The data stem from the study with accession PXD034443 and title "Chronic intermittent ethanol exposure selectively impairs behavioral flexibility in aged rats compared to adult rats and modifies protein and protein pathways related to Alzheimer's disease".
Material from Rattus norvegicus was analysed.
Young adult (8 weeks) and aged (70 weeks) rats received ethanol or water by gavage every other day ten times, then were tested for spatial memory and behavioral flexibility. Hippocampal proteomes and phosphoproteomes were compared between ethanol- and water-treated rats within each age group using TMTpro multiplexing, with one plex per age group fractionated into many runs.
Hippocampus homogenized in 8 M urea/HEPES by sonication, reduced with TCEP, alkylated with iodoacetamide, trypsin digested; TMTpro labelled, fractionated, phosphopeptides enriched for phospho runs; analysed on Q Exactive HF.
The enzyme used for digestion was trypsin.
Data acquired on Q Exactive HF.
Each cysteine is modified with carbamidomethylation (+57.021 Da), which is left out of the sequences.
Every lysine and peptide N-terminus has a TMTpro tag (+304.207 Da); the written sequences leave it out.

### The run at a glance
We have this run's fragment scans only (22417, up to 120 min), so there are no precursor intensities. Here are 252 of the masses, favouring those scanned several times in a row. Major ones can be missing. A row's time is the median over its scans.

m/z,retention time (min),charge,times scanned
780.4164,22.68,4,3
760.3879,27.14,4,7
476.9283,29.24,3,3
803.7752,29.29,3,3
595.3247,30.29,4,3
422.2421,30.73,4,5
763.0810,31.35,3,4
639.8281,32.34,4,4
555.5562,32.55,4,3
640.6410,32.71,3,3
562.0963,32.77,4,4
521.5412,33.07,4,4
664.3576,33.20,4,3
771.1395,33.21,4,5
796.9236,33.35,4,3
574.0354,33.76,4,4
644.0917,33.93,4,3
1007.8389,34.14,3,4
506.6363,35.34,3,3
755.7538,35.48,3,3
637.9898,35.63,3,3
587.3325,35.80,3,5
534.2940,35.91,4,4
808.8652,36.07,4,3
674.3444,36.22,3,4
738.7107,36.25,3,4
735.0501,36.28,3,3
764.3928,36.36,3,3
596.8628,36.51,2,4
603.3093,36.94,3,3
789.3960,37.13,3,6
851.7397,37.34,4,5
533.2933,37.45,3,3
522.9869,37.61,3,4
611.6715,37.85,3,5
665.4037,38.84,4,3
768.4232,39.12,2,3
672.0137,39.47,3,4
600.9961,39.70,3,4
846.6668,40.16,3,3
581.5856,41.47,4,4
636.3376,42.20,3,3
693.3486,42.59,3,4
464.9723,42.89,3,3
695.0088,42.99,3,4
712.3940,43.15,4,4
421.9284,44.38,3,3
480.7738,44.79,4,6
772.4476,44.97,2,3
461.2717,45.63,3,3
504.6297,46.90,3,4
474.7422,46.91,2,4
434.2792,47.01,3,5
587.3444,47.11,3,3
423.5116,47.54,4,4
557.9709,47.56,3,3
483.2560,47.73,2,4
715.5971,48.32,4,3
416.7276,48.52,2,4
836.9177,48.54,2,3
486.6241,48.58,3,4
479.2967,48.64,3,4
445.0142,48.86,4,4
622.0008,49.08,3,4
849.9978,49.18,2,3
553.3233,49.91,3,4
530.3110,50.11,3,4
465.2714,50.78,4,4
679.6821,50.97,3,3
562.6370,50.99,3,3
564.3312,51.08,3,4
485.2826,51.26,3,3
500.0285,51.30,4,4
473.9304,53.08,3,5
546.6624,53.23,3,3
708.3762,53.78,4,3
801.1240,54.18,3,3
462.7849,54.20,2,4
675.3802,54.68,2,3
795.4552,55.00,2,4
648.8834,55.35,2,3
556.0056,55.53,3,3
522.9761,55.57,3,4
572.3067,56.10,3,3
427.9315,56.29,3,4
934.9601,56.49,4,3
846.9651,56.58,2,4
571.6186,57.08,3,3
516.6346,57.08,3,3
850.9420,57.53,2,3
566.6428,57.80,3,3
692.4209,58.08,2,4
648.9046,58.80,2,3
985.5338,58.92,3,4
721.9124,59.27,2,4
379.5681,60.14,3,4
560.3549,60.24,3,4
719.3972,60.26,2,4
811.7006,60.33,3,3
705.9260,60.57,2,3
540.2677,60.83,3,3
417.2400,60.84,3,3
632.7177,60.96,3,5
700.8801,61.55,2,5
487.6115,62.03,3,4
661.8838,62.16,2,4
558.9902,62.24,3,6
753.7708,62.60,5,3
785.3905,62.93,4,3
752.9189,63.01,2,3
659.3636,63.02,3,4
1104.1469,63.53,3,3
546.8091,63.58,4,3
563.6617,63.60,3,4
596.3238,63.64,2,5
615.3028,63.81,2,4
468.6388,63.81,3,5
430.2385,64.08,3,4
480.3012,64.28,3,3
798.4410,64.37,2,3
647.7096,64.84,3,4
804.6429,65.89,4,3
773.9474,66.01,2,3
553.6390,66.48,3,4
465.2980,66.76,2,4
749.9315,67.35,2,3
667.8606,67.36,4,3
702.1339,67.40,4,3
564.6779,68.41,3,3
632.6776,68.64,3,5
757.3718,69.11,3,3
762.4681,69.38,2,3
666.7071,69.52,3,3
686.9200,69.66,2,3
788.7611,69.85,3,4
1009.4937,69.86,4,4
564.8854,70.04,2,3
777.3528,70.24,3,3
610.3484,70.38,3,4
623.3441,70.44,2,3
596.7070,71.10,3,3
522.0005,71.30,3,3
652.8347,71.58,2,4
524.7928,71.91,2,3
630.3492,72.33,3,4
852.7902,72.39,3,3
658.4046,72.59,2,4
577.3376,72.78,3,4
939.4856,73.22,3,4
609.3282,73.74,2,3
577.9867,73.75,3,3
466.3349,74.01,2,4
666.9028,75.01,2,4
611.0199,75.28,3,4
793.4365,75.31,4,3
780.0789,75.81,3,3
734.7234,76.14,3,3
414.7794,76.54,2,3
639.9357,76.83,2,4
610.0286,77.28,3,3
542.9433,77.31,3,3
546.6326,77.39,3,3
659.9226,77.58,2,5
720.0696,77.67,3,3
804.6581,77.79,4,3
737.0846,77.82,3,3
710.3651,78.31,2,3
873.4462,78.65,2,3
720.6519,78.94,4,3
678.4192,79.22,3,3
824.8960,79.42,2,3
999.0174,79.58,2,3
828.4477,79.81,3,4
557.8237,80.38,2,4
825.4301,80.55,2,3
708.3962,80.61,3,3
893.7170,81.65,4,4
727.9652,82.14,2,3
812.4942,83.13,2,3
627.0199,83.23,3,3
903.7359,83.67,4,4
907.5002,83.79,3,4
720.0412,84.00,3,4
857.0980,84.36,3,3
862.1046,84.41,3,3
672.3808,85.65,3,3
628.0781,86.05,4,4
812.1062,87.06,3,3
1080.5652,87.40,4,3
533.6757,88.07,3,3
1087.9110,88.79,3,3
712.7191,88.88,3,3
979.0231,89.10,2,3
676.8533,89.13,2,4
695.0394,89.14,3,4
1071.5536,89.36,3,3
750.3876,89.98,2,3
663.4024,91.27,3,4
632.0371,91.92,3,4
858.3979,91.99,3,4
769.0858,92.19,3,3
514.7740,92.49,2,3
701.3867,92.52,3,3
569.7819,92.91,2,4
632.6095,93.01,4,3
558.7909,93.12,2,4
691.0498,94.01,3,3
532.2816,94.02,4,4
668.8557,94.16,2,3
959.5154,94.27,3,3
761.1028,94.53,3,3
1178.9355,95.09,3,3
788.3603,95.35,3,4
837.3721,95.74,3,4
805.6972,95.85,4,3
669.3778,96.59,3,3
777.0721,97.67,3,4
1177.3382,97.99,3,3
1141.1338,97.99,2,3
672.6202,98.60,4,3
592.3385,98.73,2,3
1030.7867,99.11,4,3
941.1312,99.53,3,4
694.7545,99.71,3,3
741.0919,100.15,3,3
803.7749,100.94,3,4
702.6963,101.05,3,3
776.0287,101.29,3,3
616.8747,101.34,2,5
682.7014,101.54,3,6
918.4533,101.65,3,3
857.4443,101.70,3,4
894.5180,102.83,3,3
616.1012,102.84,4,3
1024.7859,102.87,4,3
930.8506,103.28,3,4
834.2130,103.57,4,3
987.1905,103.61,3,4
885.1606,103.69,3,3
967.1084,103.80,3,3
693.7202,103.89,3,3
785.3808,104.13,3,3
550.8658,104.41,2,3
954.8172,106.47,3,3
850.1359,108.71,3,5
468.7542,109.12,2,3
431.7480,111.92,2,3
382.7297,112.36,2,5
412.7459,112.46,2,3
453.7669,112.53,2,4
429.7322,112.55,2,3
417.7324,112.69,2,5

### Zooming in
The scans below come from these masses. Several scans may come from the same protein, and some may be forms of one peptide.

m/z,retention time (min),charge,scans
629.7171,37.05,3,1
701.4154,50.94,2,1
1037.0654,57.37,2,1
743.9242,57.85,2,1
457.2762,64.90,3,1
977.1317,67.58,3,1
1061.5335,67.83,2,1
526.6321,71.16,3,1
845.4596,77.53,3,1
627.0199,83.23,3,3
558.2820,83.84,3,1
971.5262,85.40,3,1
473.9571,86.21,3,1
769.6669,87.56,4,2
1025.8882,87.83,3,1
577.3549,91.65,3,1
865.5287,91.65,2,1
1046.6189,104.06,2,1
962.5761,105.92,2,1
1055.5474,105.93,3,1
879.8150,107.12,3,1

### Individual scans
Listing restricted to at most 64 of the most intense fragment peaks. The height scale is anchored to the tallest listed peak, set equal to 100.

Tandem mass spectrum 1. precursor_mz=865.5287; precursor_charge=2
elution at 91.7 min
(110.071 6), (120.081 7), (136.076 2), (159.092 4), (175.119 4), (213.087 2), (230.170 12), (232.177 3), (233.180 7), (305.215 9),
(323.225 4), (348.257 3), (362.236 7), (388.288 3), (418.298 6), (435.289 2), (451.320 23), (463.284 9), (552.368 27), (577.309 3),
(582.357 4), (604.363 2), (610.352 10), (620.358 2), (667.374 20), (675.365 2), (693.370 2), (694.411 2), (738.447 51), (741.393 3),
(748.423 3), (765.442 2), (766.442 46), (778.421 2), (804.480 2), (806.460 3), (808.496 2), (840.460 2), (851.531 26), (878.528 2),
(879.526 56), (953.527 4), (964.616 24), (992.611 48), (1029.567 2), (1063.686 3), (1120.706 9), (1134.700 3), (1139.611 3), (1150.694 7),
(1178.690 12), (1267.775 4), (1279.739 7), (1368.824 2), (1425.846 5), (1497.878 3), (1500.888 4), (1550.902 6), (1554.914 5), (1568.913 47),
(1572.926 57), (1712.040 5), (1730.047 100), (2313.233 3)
ID: GTFGVLLWTK (99%)
Peak identities: 120.081: imm F; 159.092: imm W; 305.215: tag ion; 362.236: b1+; 435.289: a2+; 451.320: y1+; 463.284: b2+; 552.368: y2+; 582.357: a3+; 610.352: b3+; 667.374: b4+; 738.447: y3+; 766.442: b5+; 851.531: y4+; 879.526: b6+; 964.616: y5+; 992.611: b7+; 1063.686: y6+; 1120.706: y7+; 1150.694: a8+; 1178.690: b8+; 1267.775: y8+; 1279.739: b9+; 1368.824: y9+; 1730.047: precursor+

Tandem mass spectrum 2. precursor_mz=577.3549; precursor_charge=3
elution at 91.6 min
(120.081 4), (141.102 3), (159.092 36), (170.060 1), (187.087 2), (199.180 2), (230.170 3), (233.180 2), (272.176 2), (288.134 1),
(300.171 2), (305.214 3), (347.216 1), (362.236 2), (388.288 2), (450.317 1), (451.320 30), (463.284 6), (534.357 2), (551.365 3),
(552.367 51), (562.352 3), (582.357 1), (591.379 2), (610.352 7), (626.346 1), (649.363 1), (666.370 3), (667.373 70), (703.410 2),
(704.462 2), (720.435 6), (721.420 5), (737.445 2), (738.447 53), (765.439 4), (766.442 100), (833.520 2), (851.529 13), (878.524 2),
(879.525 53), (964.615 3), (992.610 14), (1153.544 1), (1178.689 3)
The same neutral mass as scan 1, in a different charge state and at about the same time. Recurring here: that scan's b6+, b7+, b8+, y1+, y2+, y3+, y4+ and y5+.
ID: GTFGVLLWTK (99%)
Peak identities: 120.081: imm F; 159.092: imm W; 272.176: LW-CO internal; 288.134: WT internal; 300.171: LW internal; 305.214: tag ion; 362.236: b1+; 451.320: y1+; 463.284: b2+; 534.357: y2-H2O+; 552.367: y2+; 582.357: a3+; 610.352: b3+; 649.363: b4-H2O+; 667.373: b4+; 720.435: y3-H2O+; 721.420: y3-NH3+; 738.447: y3+; 766.442: b5+; 833.520: y4-H2O+; 851.529: y4+; 879.525: b6+; 964.615: y5+; 992.610: b7+; 1178.689: b8+

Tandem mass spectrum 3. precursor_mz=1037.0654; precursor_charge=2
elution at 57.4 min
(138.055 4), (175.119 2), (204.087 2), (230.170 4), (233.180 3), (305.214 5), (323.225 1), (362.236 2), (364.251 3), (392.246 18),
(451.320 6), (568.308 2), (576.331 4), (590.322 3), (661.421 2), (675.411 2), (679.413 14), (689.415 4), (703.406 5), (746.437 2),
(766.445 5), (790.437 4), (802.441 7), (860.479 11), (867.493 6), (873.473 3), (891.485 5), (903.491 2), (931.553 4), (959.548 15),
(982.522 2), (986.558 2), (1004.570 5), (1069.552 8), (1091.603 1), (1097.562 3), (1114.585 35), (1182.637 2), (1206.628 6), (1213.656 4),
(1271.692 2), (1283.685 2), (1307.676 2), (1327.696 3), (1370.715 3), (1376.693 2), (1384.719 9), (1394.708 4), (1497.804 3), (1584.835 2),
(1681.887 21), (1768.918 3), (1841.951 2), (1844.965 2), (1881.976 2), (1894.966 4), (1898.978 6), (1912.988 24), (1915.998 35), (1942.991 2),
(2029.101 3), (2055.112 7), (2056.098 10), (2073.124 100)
ID: GNNLSTISDTSPMK (90%)
Peak identities: 305.214: tag ion; 362.236: b1+; 451.320: y1+; 590.322: b3+; 675.411: a4+; 679.413: y3+; 703.406: b4+; 766.445: y4+; 790.437: b5+; 867.493: y5+; 873.473: b6-H2O+; 891.485: b6+; 982.522: y6+; 986.558: b7-H2O+; 1004.570: b7+; 1069.552: y7+; 1091.603: b8+; 1182.637: y8+; 1206.628: b9+; 1283.685: y9+; 1307.676: b10+; 1370.715: y10+; 1376.693: b11-H2O+; 1394.708: b11+; 2073.124: precursor+

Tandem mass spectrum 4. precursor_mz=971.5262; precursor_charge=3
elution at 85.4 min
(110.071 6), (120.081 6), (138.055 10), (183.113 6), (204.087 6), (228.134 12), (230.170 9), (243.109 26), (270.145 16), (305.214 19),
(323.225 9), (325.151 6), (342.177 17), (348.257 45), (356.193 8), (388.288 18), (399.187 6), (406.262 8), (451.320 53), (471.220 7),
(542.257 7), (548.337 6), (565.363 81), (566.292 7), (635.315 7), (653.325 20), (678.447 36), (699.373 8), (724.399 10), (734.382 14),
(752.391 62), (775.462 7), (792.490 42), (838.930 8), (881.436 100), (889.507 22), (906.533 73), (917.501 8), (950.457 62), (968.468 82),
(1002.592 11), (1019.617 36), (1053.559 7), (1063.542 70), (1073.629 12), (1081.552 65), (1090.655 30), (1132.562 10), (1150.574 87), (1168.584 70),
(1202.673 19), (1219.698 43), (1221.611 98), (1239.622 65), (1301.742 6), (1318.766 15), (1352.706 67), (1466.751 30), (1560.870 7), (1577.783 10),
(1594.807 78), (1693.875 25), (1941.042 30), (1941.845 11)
ID: TCSVESLSAINQVEALNNLNK (99%)
Peak identities: 228.134: IN internal; 243.109: NQ internal; 305.214: tag ion; 342.177: NQV internal; 356.193: INQ internal; 406.262: b1+; 451.320: y1+; 471.220: NQVE internal; 548.337: y2-NH3+; 565.363: y2+; 566.292: b2+; 635.315: b3-H2O+; 653.325: b3+; 678.447: y3+; 724.399: a4+; 734.382: b4-H2O+; 752.391: b4+; 775.462: y4-NH3+; 792.490: y4+; 881.436: b5+; 889.507: y5-NH3+; 906.533: y5+; 950.457: b6-H2O+; 968.468: b6+; 1002.592: y6-NH3+; 1019.617: y6+; 1053.559: a7+; 1063.542: b7-H2O+; 1073.629: y7-NH3+; 1081.552: b7+; 1090.655: y7+; 1150.574: b8-H2O+; 1168.584: b8+; 1202.673: y8-NH3+; 1219.698: y8+; 1221.611: b9-H2O+; 1239.622: b9+; 1301.742: y9-NH3+; 1318.766: y9+; 1352.706: b10+; 1466.751: b11+; 1560.870: y11+; 1577.783: b12-NH3+; 1594.807: b12+; 1693.875: b13+

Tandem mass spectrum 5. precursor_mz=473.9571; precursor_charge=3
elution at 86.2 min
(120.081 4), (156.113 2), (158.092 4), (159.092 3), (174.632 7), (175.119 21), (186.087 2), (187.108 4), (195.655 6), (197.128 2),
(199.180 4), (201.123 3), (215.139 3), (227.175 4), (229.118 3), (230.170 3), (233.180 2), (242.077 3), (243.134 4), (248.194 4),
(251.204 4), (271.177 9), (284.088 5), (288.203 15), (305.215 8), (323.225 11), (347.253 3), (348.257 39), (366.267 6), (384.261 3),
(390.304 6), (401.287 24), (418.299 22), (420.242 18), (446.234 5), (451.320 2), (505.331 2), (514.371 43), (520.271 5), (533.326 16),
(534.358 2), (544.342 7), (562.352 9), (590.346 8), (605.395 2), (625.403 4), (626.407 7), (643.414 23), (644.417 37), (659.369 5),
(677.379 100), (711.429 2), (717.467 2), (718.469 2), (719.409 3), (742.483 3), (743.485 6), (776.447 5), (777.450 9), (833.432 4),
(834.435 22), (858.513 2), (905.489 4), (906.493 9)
ID: IGSDVELLLR via the M+1 peak (99%)
Peak identities: 158.092: y1-NH3+; 175.119: y1+; 199.180: LL-CO internal; 201.123: VE-CO internal; 215.139: EL-CO internal; 227.175: LL internal; 229.118: VE internal; 243.134: EL internal; 271.177: y2-NH3+; 288.203: y2+; 305.215: tag ion; 384.261: y3-NH3+; 390.304: a1+; 401.287: y3+; 418.299: b1+; 514.371: y4+; 534.358: a3+; 544.342: b3-H2O+; 562.352: b3+; 625.403: y5-H2O+; 626.407: y5-H2O+ iso1; 643.414: y5+; 644.417: y5+ iso1; 659.369: b4-H2O+; 677.379: b4+; 742.483: y6+; 743.485: y6+ iso1; 776.447: b5+; 777.450: b5+ iso1; 905.489: b6+; 906.493: b6+ iso1

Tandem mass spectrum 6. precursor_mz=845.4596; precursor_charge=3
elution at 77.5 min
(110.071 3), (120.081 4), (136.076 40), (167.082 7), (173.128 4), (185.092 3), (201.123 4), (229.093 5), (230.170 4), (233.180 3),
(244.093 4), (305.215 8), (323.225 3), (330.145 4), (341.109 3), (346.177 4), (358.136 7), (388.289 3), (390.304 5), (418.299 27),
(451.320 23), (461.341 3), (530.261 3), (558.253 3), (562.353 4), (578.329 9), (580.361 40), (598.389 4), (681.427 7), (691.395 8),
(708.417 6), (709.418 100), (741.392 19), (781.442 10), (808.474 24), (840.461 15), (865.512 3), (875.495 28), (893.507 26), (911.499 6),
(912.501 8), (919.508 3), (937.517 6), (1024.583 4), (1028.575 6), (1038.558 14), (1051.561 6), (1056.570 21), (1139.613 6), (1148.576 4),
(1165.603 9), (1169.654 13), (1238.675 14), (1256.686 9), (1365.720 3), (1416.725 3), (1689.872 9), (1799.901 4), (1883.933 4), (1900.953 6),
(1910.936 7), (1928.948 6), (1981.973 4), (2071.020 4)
ID: IYQPSYLSINNEVEEK (99%)
Peak identities: 136.076: imm Y; 167.082: PS-H2O internal; 173.128: LS-CO internal; 185.092: PS internal; 201.123: LS internal; 229.093: NN internal; 244.093: NE internal; 305.215: tag ion; 358.136: NNE internal; 390.304: a1+; 418.299: b1+; 451.320: y1+; 562.353: y2-H2O+; 580.361: y2+; 681.427: a3+; 691.395: y3-H2O+; 709.418: b3+; 808.474: y4+; 865.512: a5+; 875.495: b5-H2O+; 893.507: b5+; 919.508: y5-H2O+; 937.517: y5+; 1028.575: a6+; 1038.558: b6-H2O+; 1051.561: y6+; 1056.570: b6+; 1148.576: y7-NH3+; 1165.603: y7+; 1169.654: b7+; 1238.675: b8-H2O+; 1256.686: b8+; 1365.720: y9+

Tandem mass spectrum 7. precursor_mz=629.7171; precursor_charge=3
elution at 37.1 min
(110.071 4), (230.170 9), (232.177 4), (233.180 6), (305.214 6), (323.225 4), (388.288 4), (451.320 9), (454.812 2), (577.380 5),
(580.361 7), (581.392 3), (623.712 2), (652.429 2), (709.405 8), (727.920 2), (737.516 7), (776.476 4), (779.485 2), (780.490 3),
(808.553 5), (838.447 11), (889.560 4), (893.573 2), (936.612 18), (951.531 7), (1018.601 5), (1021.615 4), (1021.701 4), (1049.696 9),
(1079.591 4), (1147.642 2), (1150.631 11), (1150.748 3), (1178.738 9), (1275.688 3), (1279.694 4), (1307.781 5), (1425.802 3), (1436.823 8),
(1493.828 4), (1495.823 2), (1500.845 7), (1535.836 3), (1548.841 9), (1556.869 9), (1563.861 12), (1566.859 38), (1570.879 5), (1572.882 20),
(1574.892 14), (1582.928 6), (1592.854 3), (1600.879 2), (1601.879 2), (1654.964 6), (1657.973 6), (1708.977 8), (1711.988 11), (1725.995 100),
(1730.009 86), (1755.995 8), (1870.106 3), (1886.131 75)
ID: KAQIEEEK (99%)
Peak identities: 305.214: tag ion; 451.320: y1+; 580.361: y2+; 623.712: precursor-H2O+++; 709.405: y3+; 737.516: b1+; 808.553: b2+; 838.447: y4+; 936.612: b3+; 951.531: y5+; 1021.701: a4+; 1049.696: b4+; 1079.591: y6+; 1150.631: y7+; 1150.748: a5+; 1178.738: b5+; 1307.781: b6+; 1436.823: b7+

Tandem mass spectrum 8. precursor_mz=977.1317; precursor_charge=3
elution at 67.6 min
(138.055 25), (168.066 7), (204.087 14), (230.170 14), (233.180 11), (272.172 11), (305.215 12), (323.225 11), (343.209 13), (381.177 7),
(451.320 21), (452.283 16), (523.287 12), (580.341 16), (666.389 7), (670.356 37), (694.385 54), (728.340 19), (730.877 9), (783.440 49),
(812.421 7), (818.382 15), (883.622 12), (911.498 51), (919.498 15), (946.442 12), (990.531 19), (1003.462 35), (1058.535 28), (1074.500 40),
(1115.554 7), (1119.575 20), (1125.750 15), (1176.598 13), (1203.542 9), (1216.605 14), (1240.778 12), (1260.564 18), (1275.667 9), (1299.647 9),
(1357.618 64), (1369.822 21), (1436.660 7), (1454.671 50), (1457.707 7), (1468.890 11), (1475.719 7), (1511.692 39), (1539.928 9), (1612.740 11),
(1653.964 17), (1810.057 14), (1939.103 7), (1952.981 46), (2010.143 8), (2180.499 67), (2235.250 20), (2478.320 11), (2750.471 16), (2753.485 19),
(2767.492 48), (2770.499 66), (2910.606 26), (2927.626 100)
ID: SMFLQM[+15.9949]GTTTGPPGEAGGASGMAEAPR (99%)
Peak identities: 272.172: y2+; 305.215: tag ion; 343.209: y3+; 381.177: PPGE internal; 523.287: b2+; 670.356: b3+; 783.440: b4+; 818.382: y8+; 911.498: b5+; 946.442: y10+; 1003.462: y11+; 1058.535: b6+; 1074.500: y12+; 1115.554: b7+; 1203.542: y13+; 1216.605: b8+; 1260.564: y14+; 1299.647: b9-H2O+; 1357.618: y15+; 1436.660: y16-H2O+; 1454.671: y16+; 1457.707: b11-H2O+; 1475.719: b11+; 1511.692: y17+; 1612.740: y18+

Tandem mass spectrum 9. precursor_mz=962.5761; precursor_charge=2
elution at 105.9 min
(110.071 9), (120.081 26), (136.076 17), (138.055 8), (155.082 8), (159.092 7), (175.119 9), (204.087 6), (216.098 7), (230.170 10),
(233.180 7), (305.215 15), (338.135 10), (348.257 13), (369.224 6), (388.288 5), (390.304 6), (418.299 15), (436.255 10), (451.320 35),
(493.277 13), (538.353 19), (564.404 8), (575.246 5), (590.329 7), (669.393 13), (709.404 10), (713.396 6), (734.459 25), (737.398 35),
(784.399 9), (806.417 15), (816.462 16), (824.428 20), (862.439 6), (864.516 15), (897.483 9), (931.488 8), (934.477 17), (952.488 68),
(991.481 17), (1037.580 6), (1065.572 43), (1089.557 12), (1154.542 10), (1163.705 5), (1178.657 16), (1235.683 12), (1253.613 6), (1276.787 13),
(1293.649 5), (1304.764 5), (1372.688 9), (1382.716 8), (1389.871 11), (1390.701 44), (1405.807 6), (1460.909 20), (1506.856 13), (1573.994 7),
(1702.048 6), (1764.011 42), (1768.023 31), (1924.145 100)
ID: LTTAASLLDVFVLTR (90%)
Peak identities: 120.081: imm F; 175.119: y1+; 305.215: tag ion; 390.304: a1+; 418.299: b1+; 734.459: y6+; 1304.764: y12+; 1405.807: y13+; 1506.856: y14+; 1924.145: precursor+

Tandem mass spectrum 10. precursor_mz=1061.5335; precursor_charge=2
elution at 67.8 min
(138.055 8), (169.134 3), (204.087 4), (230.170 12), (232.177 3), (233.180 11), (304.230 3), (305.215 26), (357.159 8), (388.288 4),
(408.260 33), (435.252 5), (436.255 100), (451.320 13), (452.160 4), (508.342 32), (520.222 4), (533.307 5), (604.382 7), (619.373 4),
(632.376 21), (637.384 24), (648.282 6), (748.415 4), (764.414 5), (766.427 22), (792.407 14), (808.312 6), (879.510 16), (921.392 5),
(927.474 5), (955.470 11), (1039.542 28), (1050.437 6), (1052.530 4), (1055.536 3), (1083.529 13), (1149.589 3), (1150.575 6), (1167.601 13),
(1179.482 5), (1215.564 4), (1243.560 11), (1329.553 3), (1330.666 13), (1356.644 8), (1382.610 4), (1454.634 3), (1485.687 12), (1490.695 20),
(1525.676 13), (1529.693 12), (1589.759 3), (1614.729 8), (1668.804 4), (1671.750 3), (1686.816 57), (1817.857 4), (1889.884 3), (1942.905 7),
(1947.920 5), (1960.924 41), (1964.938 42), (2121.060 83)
ID: MPVCYQCLEEGK (99%)
Peak identities: 305.215: tag ion; 357.159: PVC internal; 408.260: a1+; 436.255: b1+; 451.320: y1+; 452.160: CYQ internal; 508.342: y2+; 520.222: PVCY internal; 533.307: b2+; 604.382: a3+; 619.373: y3-H2O+; 632.376: b3+; 637.384: y3+; 648.282: PVCYQ internal; 748.415: y4-H2O+; 764.414: a4+; 766.427: y4+; 792.407: b4+; 808.312: PVCYQC internal; 879.510: y5+; 927.474: a5+; 955.470: b5+; 1039.542: y6+; 1052.530: precursor-H2O++; 1055.536: a6+; 1083.529: b6+; 1149.589: y7-H2O+; 1150.575: y7-NH3+; 1167.601: y7+; 1215.564: a7+; 1243.560: b7+; 1330.666: y8+; 1356.644: b8+; 1485.687: b9+; 1490.695: y9+; 1589.759: y10+; 1614.729: b10+; 1668.804: y11-H2O+; 1671.750: b11+; 1686.816: y11+

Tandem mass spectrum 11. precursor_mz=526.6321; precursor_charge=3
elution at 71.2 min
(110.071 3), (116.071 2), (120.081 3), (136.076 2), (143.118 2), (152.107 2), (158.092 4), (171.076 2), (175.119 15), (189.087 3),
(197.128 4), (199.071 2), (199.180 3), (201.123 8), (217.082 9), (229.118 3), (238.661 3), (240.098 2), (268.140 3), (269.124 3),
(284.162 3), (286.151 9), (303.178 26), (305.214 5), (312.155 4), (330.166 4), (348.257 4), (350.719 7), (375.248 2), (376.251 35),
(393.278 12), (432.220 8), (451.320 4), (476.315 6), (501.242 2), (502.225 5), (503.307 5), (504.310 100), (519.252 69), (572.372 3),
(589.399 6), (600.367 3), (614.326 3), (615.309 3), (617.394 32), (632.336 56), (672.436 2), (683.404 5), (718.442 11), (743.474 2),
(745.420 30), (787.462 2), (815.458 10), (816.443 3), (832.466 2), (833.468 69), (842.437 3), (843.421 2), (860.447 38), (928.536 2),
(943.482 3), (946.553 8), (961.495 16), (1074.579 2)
ID: AQLTDLLSEQR (99%)
Peak identities: 158.092: y1-NH3+; 175.119: y1+; 189.087: TD-CO internal; 199.071: TD-H2O internal; 201.123: LS internal; 217.082: TD internal; 229.118: DL internal; 286.151: y2-NH3+; 303.178: y2+; 305.214: tag ion; 312.155: LTD-H2O internal; 330.166: LTD internal; 348.257: a1+; 376.251: b1+; 432.220: y3+; 476.315: a2+; 501.242: y4-H2O+; 502.225: y4-NH3+; 504.310: b2+; 519.252: y4+; 589.399: a3+; 600.367: b3-NH3+; 614.326: y5-H2O+; 615.309: y5-NH3+; 617.394: b3+; 632.336: y5+; 718.442: b4+; 745.420: y6+; 815.458: b5-H2O+; 816.443: b5-NH3+; 833.468: b5+; 842.437: y7-H2O+; 843.421: y7-NH3+; 860.447: y7+; 928.536: b6-H2O+; 943.482: y8-H2O+; 946.553: b6+; 961.495: y8+; 1074.579: y9+

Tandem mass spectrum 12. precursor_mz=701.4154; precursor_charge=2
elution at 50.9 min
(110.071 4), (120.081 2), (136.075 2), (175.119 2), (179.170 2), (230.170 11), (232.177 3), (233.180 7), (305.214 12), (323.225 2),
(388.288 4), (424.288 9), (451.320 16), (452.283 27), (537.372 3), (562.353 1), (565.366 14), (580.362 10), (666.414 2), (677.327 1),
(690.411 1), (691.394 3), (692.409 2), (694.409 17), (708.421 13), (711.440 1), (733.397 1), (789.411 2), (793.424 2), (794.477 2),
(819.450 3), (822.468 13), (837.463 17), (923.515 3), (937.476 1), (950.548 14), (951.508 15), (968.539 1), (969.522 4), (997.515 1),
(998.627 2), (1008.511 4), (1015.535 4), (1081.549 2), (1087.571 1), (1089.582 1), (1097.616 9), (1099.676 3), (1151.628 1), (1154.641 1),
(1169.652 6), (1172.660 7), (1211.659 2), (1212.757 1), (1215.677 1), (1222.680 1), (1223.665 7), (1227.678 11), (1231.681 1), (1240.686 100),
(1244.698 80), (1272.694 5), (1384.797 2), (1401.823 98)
ID: FLEEAGK (80%)
Peak identities: 120.081: imm F; 305.214: tag ion; 424.288: a1+; 451.320: y1+; 452.283: b1+; 537.372: a2+; 562.353: y3-NH3+; 565.366: b2+; 666.414: a3+; 690.411: y4-H2O+; 691.394: y4-NH3+; 692.409: precursor-H2O++; 694.409: b3+; 708.421: y4+; 819.450: y5-H2O+; 837.463: y5+; 923.515: a6+; 950.548: y6+; 951.508: b6+; 1401.823: precursor+

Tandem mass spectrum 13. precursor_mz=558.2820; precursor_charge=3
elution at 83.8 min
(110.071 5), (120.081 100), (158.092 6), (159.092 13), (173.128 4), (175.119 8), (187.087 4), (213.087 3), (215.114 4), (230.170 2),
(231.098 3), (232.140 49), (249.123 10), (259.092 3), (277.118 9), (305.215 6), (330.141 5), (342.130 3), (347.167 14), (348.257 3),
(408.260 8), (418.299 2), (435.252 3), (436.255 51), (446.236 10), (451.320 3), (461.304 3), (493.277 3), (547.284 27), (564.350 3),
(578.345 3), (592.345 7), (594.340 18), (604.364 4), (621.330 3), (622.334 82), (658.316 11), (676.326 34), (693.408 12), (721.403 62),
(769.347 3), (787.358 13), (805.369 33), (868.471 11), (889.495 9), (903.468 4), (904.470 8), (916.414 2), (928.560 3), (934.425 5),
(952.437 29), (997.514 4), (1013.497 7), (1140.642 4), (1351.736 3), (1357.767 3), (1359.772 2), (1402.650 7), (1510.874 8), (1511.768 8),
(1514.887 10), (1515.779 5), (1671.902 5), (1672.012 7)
ID: MWVFEETVN[+0.9840]GR (99%)
Peak identities: 120.081: imm F; 158.092: y1-NH3+; 159.092: imm W; 175.119: y1+; 213.087: ET-H2O internal; 215.114: y2-NH3+; 231.098: ET internal; 232.140: y2+; 249.123: FE-CO internal; 259.092: EE internal; 277.118: FE internal; 305.215: tag ion; 330.141: y3-NH3+; 347.167: y3+; 408.260: a1+; 436.255: b1+; 446.236: y4+; 547.284: y5+; 594.340: a2+; 622.334: b2+; 658.316: y6-H2O+; 676.326: y6+; 693.408: a3+; 721.403: b3+; 787.358: y7-H2O+; 805.369: y7+; 868.471: b4+; 934.425: y8-H2O+; 952.437: y8+; 997.514: b5+

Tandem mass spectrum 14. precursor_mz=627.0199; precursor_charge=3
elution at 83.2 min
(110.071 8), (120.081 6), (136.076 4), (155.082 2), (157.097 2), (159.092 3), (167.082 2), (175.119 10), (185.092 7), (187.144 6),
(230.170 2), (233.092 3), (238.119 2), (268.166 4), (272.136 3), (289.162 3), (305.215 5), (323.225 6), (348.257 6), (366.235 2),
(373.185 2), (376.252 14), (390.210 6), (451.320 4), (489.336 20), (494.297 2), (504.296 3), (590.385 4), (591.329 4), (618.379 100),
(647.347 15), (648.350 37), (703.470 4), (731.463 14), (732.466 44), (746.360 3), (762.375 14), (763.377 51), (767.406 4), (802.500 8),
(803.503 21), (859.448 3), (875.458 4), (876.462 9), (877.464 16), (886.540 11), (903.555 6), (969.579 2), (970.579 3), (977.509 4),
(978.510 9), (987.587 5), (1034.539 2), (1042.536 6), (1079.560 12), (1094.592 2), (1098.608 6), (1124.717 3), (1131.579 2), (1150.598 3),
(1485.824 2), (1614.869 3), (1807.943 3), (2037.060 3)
ID: AIELATTLDGSLTNR (99%)
Peak identities: 175.119: y1+; 272.136: y2-NH3+; 289.162: y2+; 305.215: tag ion; 348.257: a1+; 373.185: y3-NH3+; 376.252: b1+; 390.210: y3+; 489.336: b2+; 590.385: a3+; 618.379: b3+; 647.347: y6+; 703.470: a4+; 731.463: b4+; 762.375: y7+; 802.500: b5+; 875.458: y8+; 903.555: b6+

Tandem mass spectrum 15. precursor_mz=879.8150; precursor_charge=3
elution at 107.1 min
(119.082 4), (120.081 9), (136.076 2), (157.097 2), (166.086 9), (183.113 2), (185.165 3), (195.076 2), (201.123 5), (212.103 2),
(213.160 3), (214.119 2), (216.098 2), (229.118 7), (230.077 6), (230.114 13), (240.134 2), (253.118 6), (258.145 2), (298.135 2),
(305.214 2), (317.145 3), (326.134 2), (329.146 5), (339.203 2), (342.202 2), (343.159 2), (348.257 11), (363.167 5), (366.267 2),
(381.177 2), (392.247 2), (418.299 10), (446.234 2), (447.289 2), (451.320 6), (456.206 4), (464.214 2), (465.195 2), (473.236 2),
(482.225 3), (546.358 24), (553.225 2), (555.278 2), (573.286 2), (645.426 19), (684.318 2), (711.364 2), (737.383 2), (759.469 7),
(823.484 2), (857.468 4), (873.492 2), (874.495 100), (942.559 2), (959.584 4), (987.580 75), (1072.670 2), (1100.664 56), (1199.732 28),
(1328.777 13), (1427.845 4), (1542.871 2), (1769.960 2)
ID: IQVNDLLVEVDGTSLVGVTQSF (99%)
Peak identities: 120.081: imm F; 157.097: VG internal; 166.086: y1+; 183.113: SL-H2O internal; 185.165: LV-CO internal; 201.123: SL internal; 212.103: TQ-H2O internal; 213.160: LV internal; 214.119: VN internal; 216.098: QS internal; 229.118: DL internal; 230.077: ND internal; 230.114: TQ internal; 240.134: GVT-H2O internal; 253.118: y2+; 258.145: GVT internal; 305.214: tag ion; 317.145: TQS internal; 329.146: VND internal; 342.202: DLL internal; 343.159: NDL internal; 363.167: y3-H2O+; 381.177: y3+; 418.299: b1+; 464.214: y4-H2O+; 465.195: y4-NH3+; 482.225: y4+; 546.358: b2+; 645.426: b3+; 737.383: y7+; 759.469: b4+; 857.468: b5-NH3+; 874.495: b5+; 959.584: a6+; 987.580: b6+; 1072.670: a7+; 1100.664: b7+; 1199.732: b8+; 1328.777: b9+; 1427.845: b10+; 1542.871: b11+; 1769.960: b14-H2O+

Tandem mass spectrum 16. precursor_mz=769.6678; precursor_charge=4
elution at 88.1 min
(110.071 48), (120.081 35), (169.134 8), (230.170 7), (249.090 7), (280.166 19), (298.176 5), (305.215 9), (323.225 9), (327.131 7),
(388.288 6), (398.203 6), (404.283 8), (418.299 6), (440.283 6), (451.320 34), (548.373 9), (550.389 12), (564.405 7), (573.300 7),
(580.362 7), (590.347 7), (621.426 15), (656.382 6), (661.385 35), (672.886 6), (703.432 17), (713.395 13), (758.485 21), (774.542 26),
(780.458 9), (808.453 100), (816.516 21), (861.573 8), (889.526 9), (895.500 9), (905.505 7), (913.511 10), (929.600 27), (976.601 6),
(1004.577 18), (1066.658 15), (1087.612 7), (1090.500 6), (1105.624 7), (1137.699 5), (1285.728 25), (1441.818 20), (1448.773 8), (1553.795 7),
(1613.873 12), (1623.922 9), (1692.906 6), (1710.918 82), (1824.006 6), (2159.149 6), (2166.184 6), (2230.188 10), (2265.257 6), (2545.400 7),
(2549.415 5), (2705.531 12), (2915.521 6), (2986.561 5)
ID: VEGAFPVTM[+15.9949]LPGDGVGPELMHAVK (99%)
Peak identities: 110.071: imm H; 120.081: imm F; 249.090: TM[+15.9949] internal; 280.166: PVT-H2O internal; 298.176: PVT internal; 305.215: tag ion; 327.131: PGDG internal; 404.283: b1+; 451.320: y1+; 550.389: y2+; 590.347: b3+; 621.426: y3+; 661.385: b4+; 758.485: y4+; 780.458: a5+; 808.453: b5+; 889.526: y5+; 905.505: b6+; 1004.577: b7+; 1087.612: b8-H2O+; 1105.624: b8+; 1285.728: y9+; 1441.818: y11+; 1613.873: y13+; 1692.906: y14-H2O+; 1710.918: y14+; 1824.006: y15+

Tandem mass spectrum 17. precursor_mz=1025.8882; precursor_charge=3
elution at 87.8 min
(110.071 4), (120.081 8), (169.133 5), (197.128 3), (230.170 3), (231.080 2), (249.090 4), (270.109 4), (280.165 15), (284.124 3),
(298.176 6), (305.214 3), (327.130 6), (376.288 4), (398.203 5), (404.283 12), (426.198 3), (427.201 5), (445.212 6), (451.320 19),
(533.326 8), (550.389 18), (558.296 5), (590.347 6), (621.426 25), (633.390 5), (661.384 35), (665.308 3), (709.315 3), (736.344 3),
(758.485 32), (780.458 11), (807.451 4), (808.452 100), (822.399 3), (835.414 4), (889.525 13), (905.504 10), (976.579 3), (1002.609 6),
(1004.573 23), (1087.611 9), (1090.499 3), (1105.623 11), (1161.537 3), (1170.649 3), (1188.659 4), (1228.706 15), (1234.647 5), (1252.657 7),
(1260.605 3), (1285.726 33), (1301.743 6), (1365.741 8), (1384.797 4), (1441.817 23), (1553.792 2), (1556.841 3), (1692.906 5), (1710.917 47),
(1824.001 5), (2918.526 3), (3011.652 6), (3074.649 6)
The same neutral mass as scan 16, in a different charge state and at about the same time. Recurring here: that scan's y2+, y3+, y4+, y5+, y9+, y11+, y14+ and y15+.
ID: VEGAFPVTM[+15.9949]LPGDGVGPELMHAVK (99%)
Peak identities: 110.071: imm H; 120.081: imm F; 169.133: PV-CO internal; 197.128: PV internal; 231.080: TM[+15.9949]-H2O internal; 249.090: TM[+15.9949] internal; 270.109: PGD internal; 280.165: PVT-H2O internal; 284.124: GPE internal; 298.176: PVT internal; 305.214: tag ion; 327.130: PGDG internal; 376.288: a1+; 404.283: b1+; 426.198: PGDGV internal; 445.212: PVTM[+15.9949] internal; 451.320: y1+; 533.326: b2+; 550.389: y2+; 558.296: PVTM[+15.9949]L internal; 590.347: b3+; 621.426: y3+; 633.390: a4+; 661.384: b4+; 758.485: y4+; 780.458: a5+; 808.452: b5+; 889.525: y5+; 905.504: b6+; 976.579: a7+; 1002.609: y6+; 1004.573: b7+; 1087.611: b8-H2O+; 1105.623: b8+; 1188.659: b9-CH4SO+; 1228.706: y8+; 1234.647: b9-H2O+; 1252.657: b9+; 1285.726: y9+; 1301.743: b10-CH4SO+; 1365.741: b10+; 1384.797: y10+; 1441.817: y11+; 1556.841: y12+; 1692.906: y14-H2O+; 1710.917: y14+; 1824.001: y15+

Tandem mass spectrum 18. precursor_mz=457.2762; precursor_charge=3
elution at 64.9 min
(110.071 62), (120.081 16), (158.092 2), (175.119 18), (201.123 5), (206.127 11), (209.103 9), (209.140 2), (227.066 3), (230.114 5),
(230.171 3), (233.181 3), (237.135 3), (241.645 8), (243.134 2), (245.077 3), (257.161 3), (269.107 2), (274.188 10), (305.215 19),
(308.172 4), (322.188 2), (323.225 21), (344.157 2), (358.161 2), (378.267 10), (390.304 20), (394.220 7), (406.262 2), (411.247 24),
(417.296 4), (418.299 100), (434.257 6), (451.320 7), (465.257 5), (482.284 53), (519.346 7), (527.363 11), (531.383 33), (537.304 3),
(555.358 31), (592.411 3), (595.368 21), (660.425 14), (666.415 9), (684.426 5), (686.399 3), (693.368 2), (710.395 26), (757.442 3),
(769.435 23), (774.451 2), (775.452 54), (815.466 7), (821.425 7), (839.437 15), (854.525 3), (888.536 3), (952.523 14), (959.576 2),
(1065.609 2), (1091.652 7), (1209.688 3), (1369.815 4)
ID: LLEDLHGLR (75%)
Peak identities: 110.071: imm H; 158.092: y1-NH3+; 175.119: y1+; 227.066: ED-H2O internal; 241.645: y4++; 243.134: LE internal; 245.077: ED internal; 305.215: tag ion; 308.172: LHG internal; 358.161: LED internal; 390.304: a1+; 418.299: b1+; 465.257: y4-NH3+; 482.284: y4+; 531.383: b2+; 595.368: y5+; 660.425: b3+; 693.368: y6-NH3+; 710.395: y6+; 757.442: b4-H2O+; 775.452: b4+; 821.425: y7-H2O+; 839.437: y7+; 888.536: b5+; 952.523: y8+; 1369.815: precursor+

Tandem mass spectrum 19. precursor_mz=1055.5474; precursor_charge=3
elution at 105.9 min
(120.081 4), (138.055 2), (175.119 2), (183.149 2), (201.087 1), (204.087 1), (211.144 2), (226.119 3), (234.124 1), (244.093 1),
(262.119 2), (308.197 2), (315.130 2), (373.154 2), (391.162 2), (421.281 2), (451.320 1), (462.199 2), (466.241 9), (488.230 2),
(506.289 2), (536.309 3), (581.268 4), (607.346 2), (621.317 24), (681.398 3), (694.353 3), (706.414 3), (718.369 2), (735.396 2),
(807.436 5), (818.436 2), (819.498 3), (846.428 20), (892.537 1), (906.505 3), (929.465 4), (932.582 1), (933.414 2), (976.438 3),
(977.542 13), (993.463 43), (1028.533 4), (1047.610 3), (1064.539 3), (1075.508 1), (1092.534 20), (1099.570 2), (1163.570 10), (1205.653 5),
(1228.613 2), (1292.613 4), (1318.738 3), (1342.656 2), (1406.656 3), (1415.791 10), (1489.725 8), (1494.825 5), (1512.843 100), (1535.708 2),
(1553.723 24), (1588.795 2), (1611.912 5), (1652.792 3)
ID: SNDPQM[+15.9949]VAENFVPPLLDAVLIDYQR (99%)
Peak identities: 120.081: imm F; 175.119: y1+; 183.149: PL-CO internal; 201.087: AE internal; 211.144: PL internal; 226.119: PQ internal; 234.124: NF-CO internal; 244.093: EN internal; 262.119: NF internal; 308.197: PPL internal; 315.130: AEN internal; 373.154: PQM[+15.9949] internal; 391.162: ENF internal; 421.281: PPLL internal; 462.199: AENF internal; 466.241: y3+; 506.289: b2+; 536.309: PPLLD internal; 581.268: y4+; 607.346: PPLLDA internal; 621.317: b3+; 694.353: y5+; 718.369: b4+; 807.436: y6+; 818.436: a5+; 846.428: b5+; 906.505: y7+; 929.465: b6-CH4SO+; 976.438: b6-NH3+; 977.542: y8+; 993.463: b6+; 1028.533: y18-NH3++; 1064.539: a7+; 1075.508: b7-NH3+; 1092.534: b7+; 1099.570: b8-CH4SO+; 1163.570: b8+; 1205.653: y10+; 1228.613: b9-CH4SO+; 1292.613: b9+; 1318.738: y11+; 1342.656: b10-CH4SO+; 1406.656: b10+; 1415.791: y12+; 1489.725: b11-CH4SO+; 1494.825: y13-H2O+; 1512.843: y13+; 1535.708: b11-H2O+; 1553.723: b11+; 1588.795: b12-CH4SO+; 1611.912: y14+; 1652.792: b12+

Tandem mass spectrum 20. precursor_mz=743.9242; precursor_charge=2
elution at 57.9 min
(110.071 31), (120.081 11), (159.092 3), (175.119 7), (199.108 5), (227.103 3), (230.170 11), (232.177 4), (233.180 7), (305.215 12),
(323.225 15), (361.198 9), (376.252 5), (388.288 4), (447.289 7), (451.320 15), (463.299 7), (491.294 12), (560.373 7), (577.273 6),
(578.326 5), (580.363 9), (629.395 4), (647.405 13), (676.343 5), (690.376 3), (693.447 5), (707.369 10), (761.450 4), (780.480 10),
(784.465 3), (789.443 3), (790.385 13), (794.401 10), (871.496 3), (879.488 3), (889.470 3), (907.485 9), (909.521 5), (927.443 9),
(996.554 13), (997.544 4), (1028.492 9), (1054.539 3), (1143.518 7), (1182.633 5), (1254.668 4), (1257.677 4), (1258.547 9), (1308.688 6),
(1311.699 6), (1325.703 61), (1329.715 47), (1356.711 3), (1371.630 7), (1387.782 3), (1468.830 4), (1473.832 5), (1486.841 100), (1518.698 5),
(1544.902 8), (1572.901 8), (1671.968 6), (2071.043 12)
ID: WSESLEK (99%)
Peak identities: 159.092: imm W; 305.215: tag ion; 451.320: y1+; 463.299: a1+; 491.294: b1+; 578.326: b2+; 580.363: y2+; 693.447: y3+; 707.369: b3+; 780.480: y4+; 794.401: b4+; 879.488: a5+; 889.470: b5-H2O+; 907.485: b5+; 909.521: y5+; 996.554: y6+; 1486.841: precursor+

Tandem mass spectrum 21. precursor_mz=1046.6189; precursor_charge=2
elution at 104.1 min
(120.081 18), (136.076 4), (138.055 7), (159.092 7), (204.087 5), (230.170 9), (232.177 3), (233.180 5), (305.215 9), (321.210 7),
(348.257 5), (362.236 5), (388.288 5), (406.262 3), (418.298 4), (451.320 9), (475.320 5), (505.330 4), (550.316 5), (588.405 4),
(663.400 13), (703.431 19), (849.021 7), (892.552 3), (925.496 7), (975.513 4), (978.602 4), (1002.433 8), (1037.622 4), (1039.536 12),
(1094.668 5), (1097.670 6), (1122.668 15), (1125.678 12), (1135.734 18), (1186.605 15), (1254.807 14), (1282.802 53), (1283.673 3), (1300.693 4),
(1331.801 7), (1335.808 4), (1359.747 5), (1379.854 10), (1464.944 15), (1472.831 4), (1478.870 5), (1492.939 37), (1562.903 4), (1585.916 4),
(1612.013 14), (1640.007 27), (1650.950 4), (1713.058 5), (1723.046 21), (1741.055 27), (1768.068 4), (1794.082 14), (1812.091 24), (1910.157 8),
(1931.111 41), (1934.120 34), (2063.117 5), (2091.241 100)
ID: GLLDKFPLFTAVY (99%)
Peak identities: 120.081: imm F; 136.076: imm Y; 305.215: tag ion; 362.236: b1+; 475.320: b2+; 588.405: b3+; 703.431: b4+; 1037.622: precursor-H2O++; 1135.734: b5+; 1254.807: a6+; 1282.802: b6+; 1379.854: b7+; 1464.944: a8+; 1492.939: b8+; 1612.013: a9+; 1640.007: b9+; 1713.058: a10+; 1723.046: b10-H2O+; 1741.055: b10+; 1794.082: b11-H2O+; 1812.091: b11+

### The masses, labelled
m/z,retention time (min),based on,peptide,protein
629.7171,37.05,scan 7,KAQIEEEK,Naa15
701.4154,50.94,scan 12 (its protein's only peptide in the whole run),FLEEAGK (uncertain),"Uncharacterized protein (A0A8I6ABF9), if the peptide is right (rests on one peptide)"
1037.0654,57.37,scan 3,GNNLSTISDTSPMK,-
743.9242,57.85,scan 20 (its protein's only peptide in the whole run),WSESLEK,Rgs3 (rests on one peptide)
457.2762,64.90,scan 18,LLEDLHGLR (uncertain),-
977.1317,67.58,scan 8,SMFLQM[+15.9949]GTTTGPPGEAGGASGMAEAPR,Ppp1r9b
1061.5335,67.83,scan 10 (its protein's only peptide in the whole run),MPVCYQCLEEGK,Trim9 (rests on one peptide)
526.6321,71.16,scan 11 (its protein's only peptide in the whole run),AQLTDLLSEQR,Rabep2 (rests on one peptide)
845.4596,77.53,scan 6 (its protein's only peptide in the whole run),IYQPSYLSINNEVEEK,Map3k5 (rests on one peptide)
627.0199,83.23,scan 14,AIELATTLDGSLTNR,Naa15
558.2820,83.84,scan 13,MWVFEETVN[+0.9840]GR,Gpd1l
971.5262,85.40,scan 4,TCSVESLSAINQVEALNNLNK,Birc6
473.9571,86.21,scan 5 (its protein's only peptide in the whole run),IGSDVELLLR via the M+1 peak,Lyrm7 (rests on one peptide)
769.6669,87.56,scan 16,VEGAFPVTM[+15.9949]LPGDGVGPELMHAVK,Idh3B
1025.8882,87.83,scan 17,VEGAFPVTM[+15.9949]LPGDGVGPELMHAVK,Idh3B
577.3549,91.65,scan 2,GTFGVLLWTK,Gstt2
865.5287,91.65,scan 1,GTFGVLLWTK,Gstt2
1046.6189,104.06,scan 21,GLLDKFPLFTAVY,Gpd1l
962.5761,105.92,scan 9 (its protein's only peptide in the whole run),LTTAASLLDVFVLTR,Sun2 (rests on one peptide)
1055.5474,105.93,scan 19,SNDPQM[+15.9949]VAENFVPPLLDAVLIDYQR,Xpo1
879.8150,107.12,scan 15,IQVNDLLVEVDGTSLVGVTQSF,Ppp1r9b

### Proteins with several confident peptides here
- Scans 7 and 14: 2 peptides of N(alpha)-acetyltransferase 15, NatA auxiliary subunit (Naa15, D3ZD89). These scans cover residues 605-612 and 782-796 of its 865 residues.
- Scans 8 and 15: 2 peptides of Neurabin-2 (Ppp1r9b, O35274). These scans cover residues 59-85 and 543-564 of its 817 residues.
- Scans 13 and 21: 2 peptides of Glycerol-3-phosphate dehydrogenase [NAD(+)] (Gpd1l, D3ZAP9). These scans cover residues 40-50 and 316-328 of its 351 residues.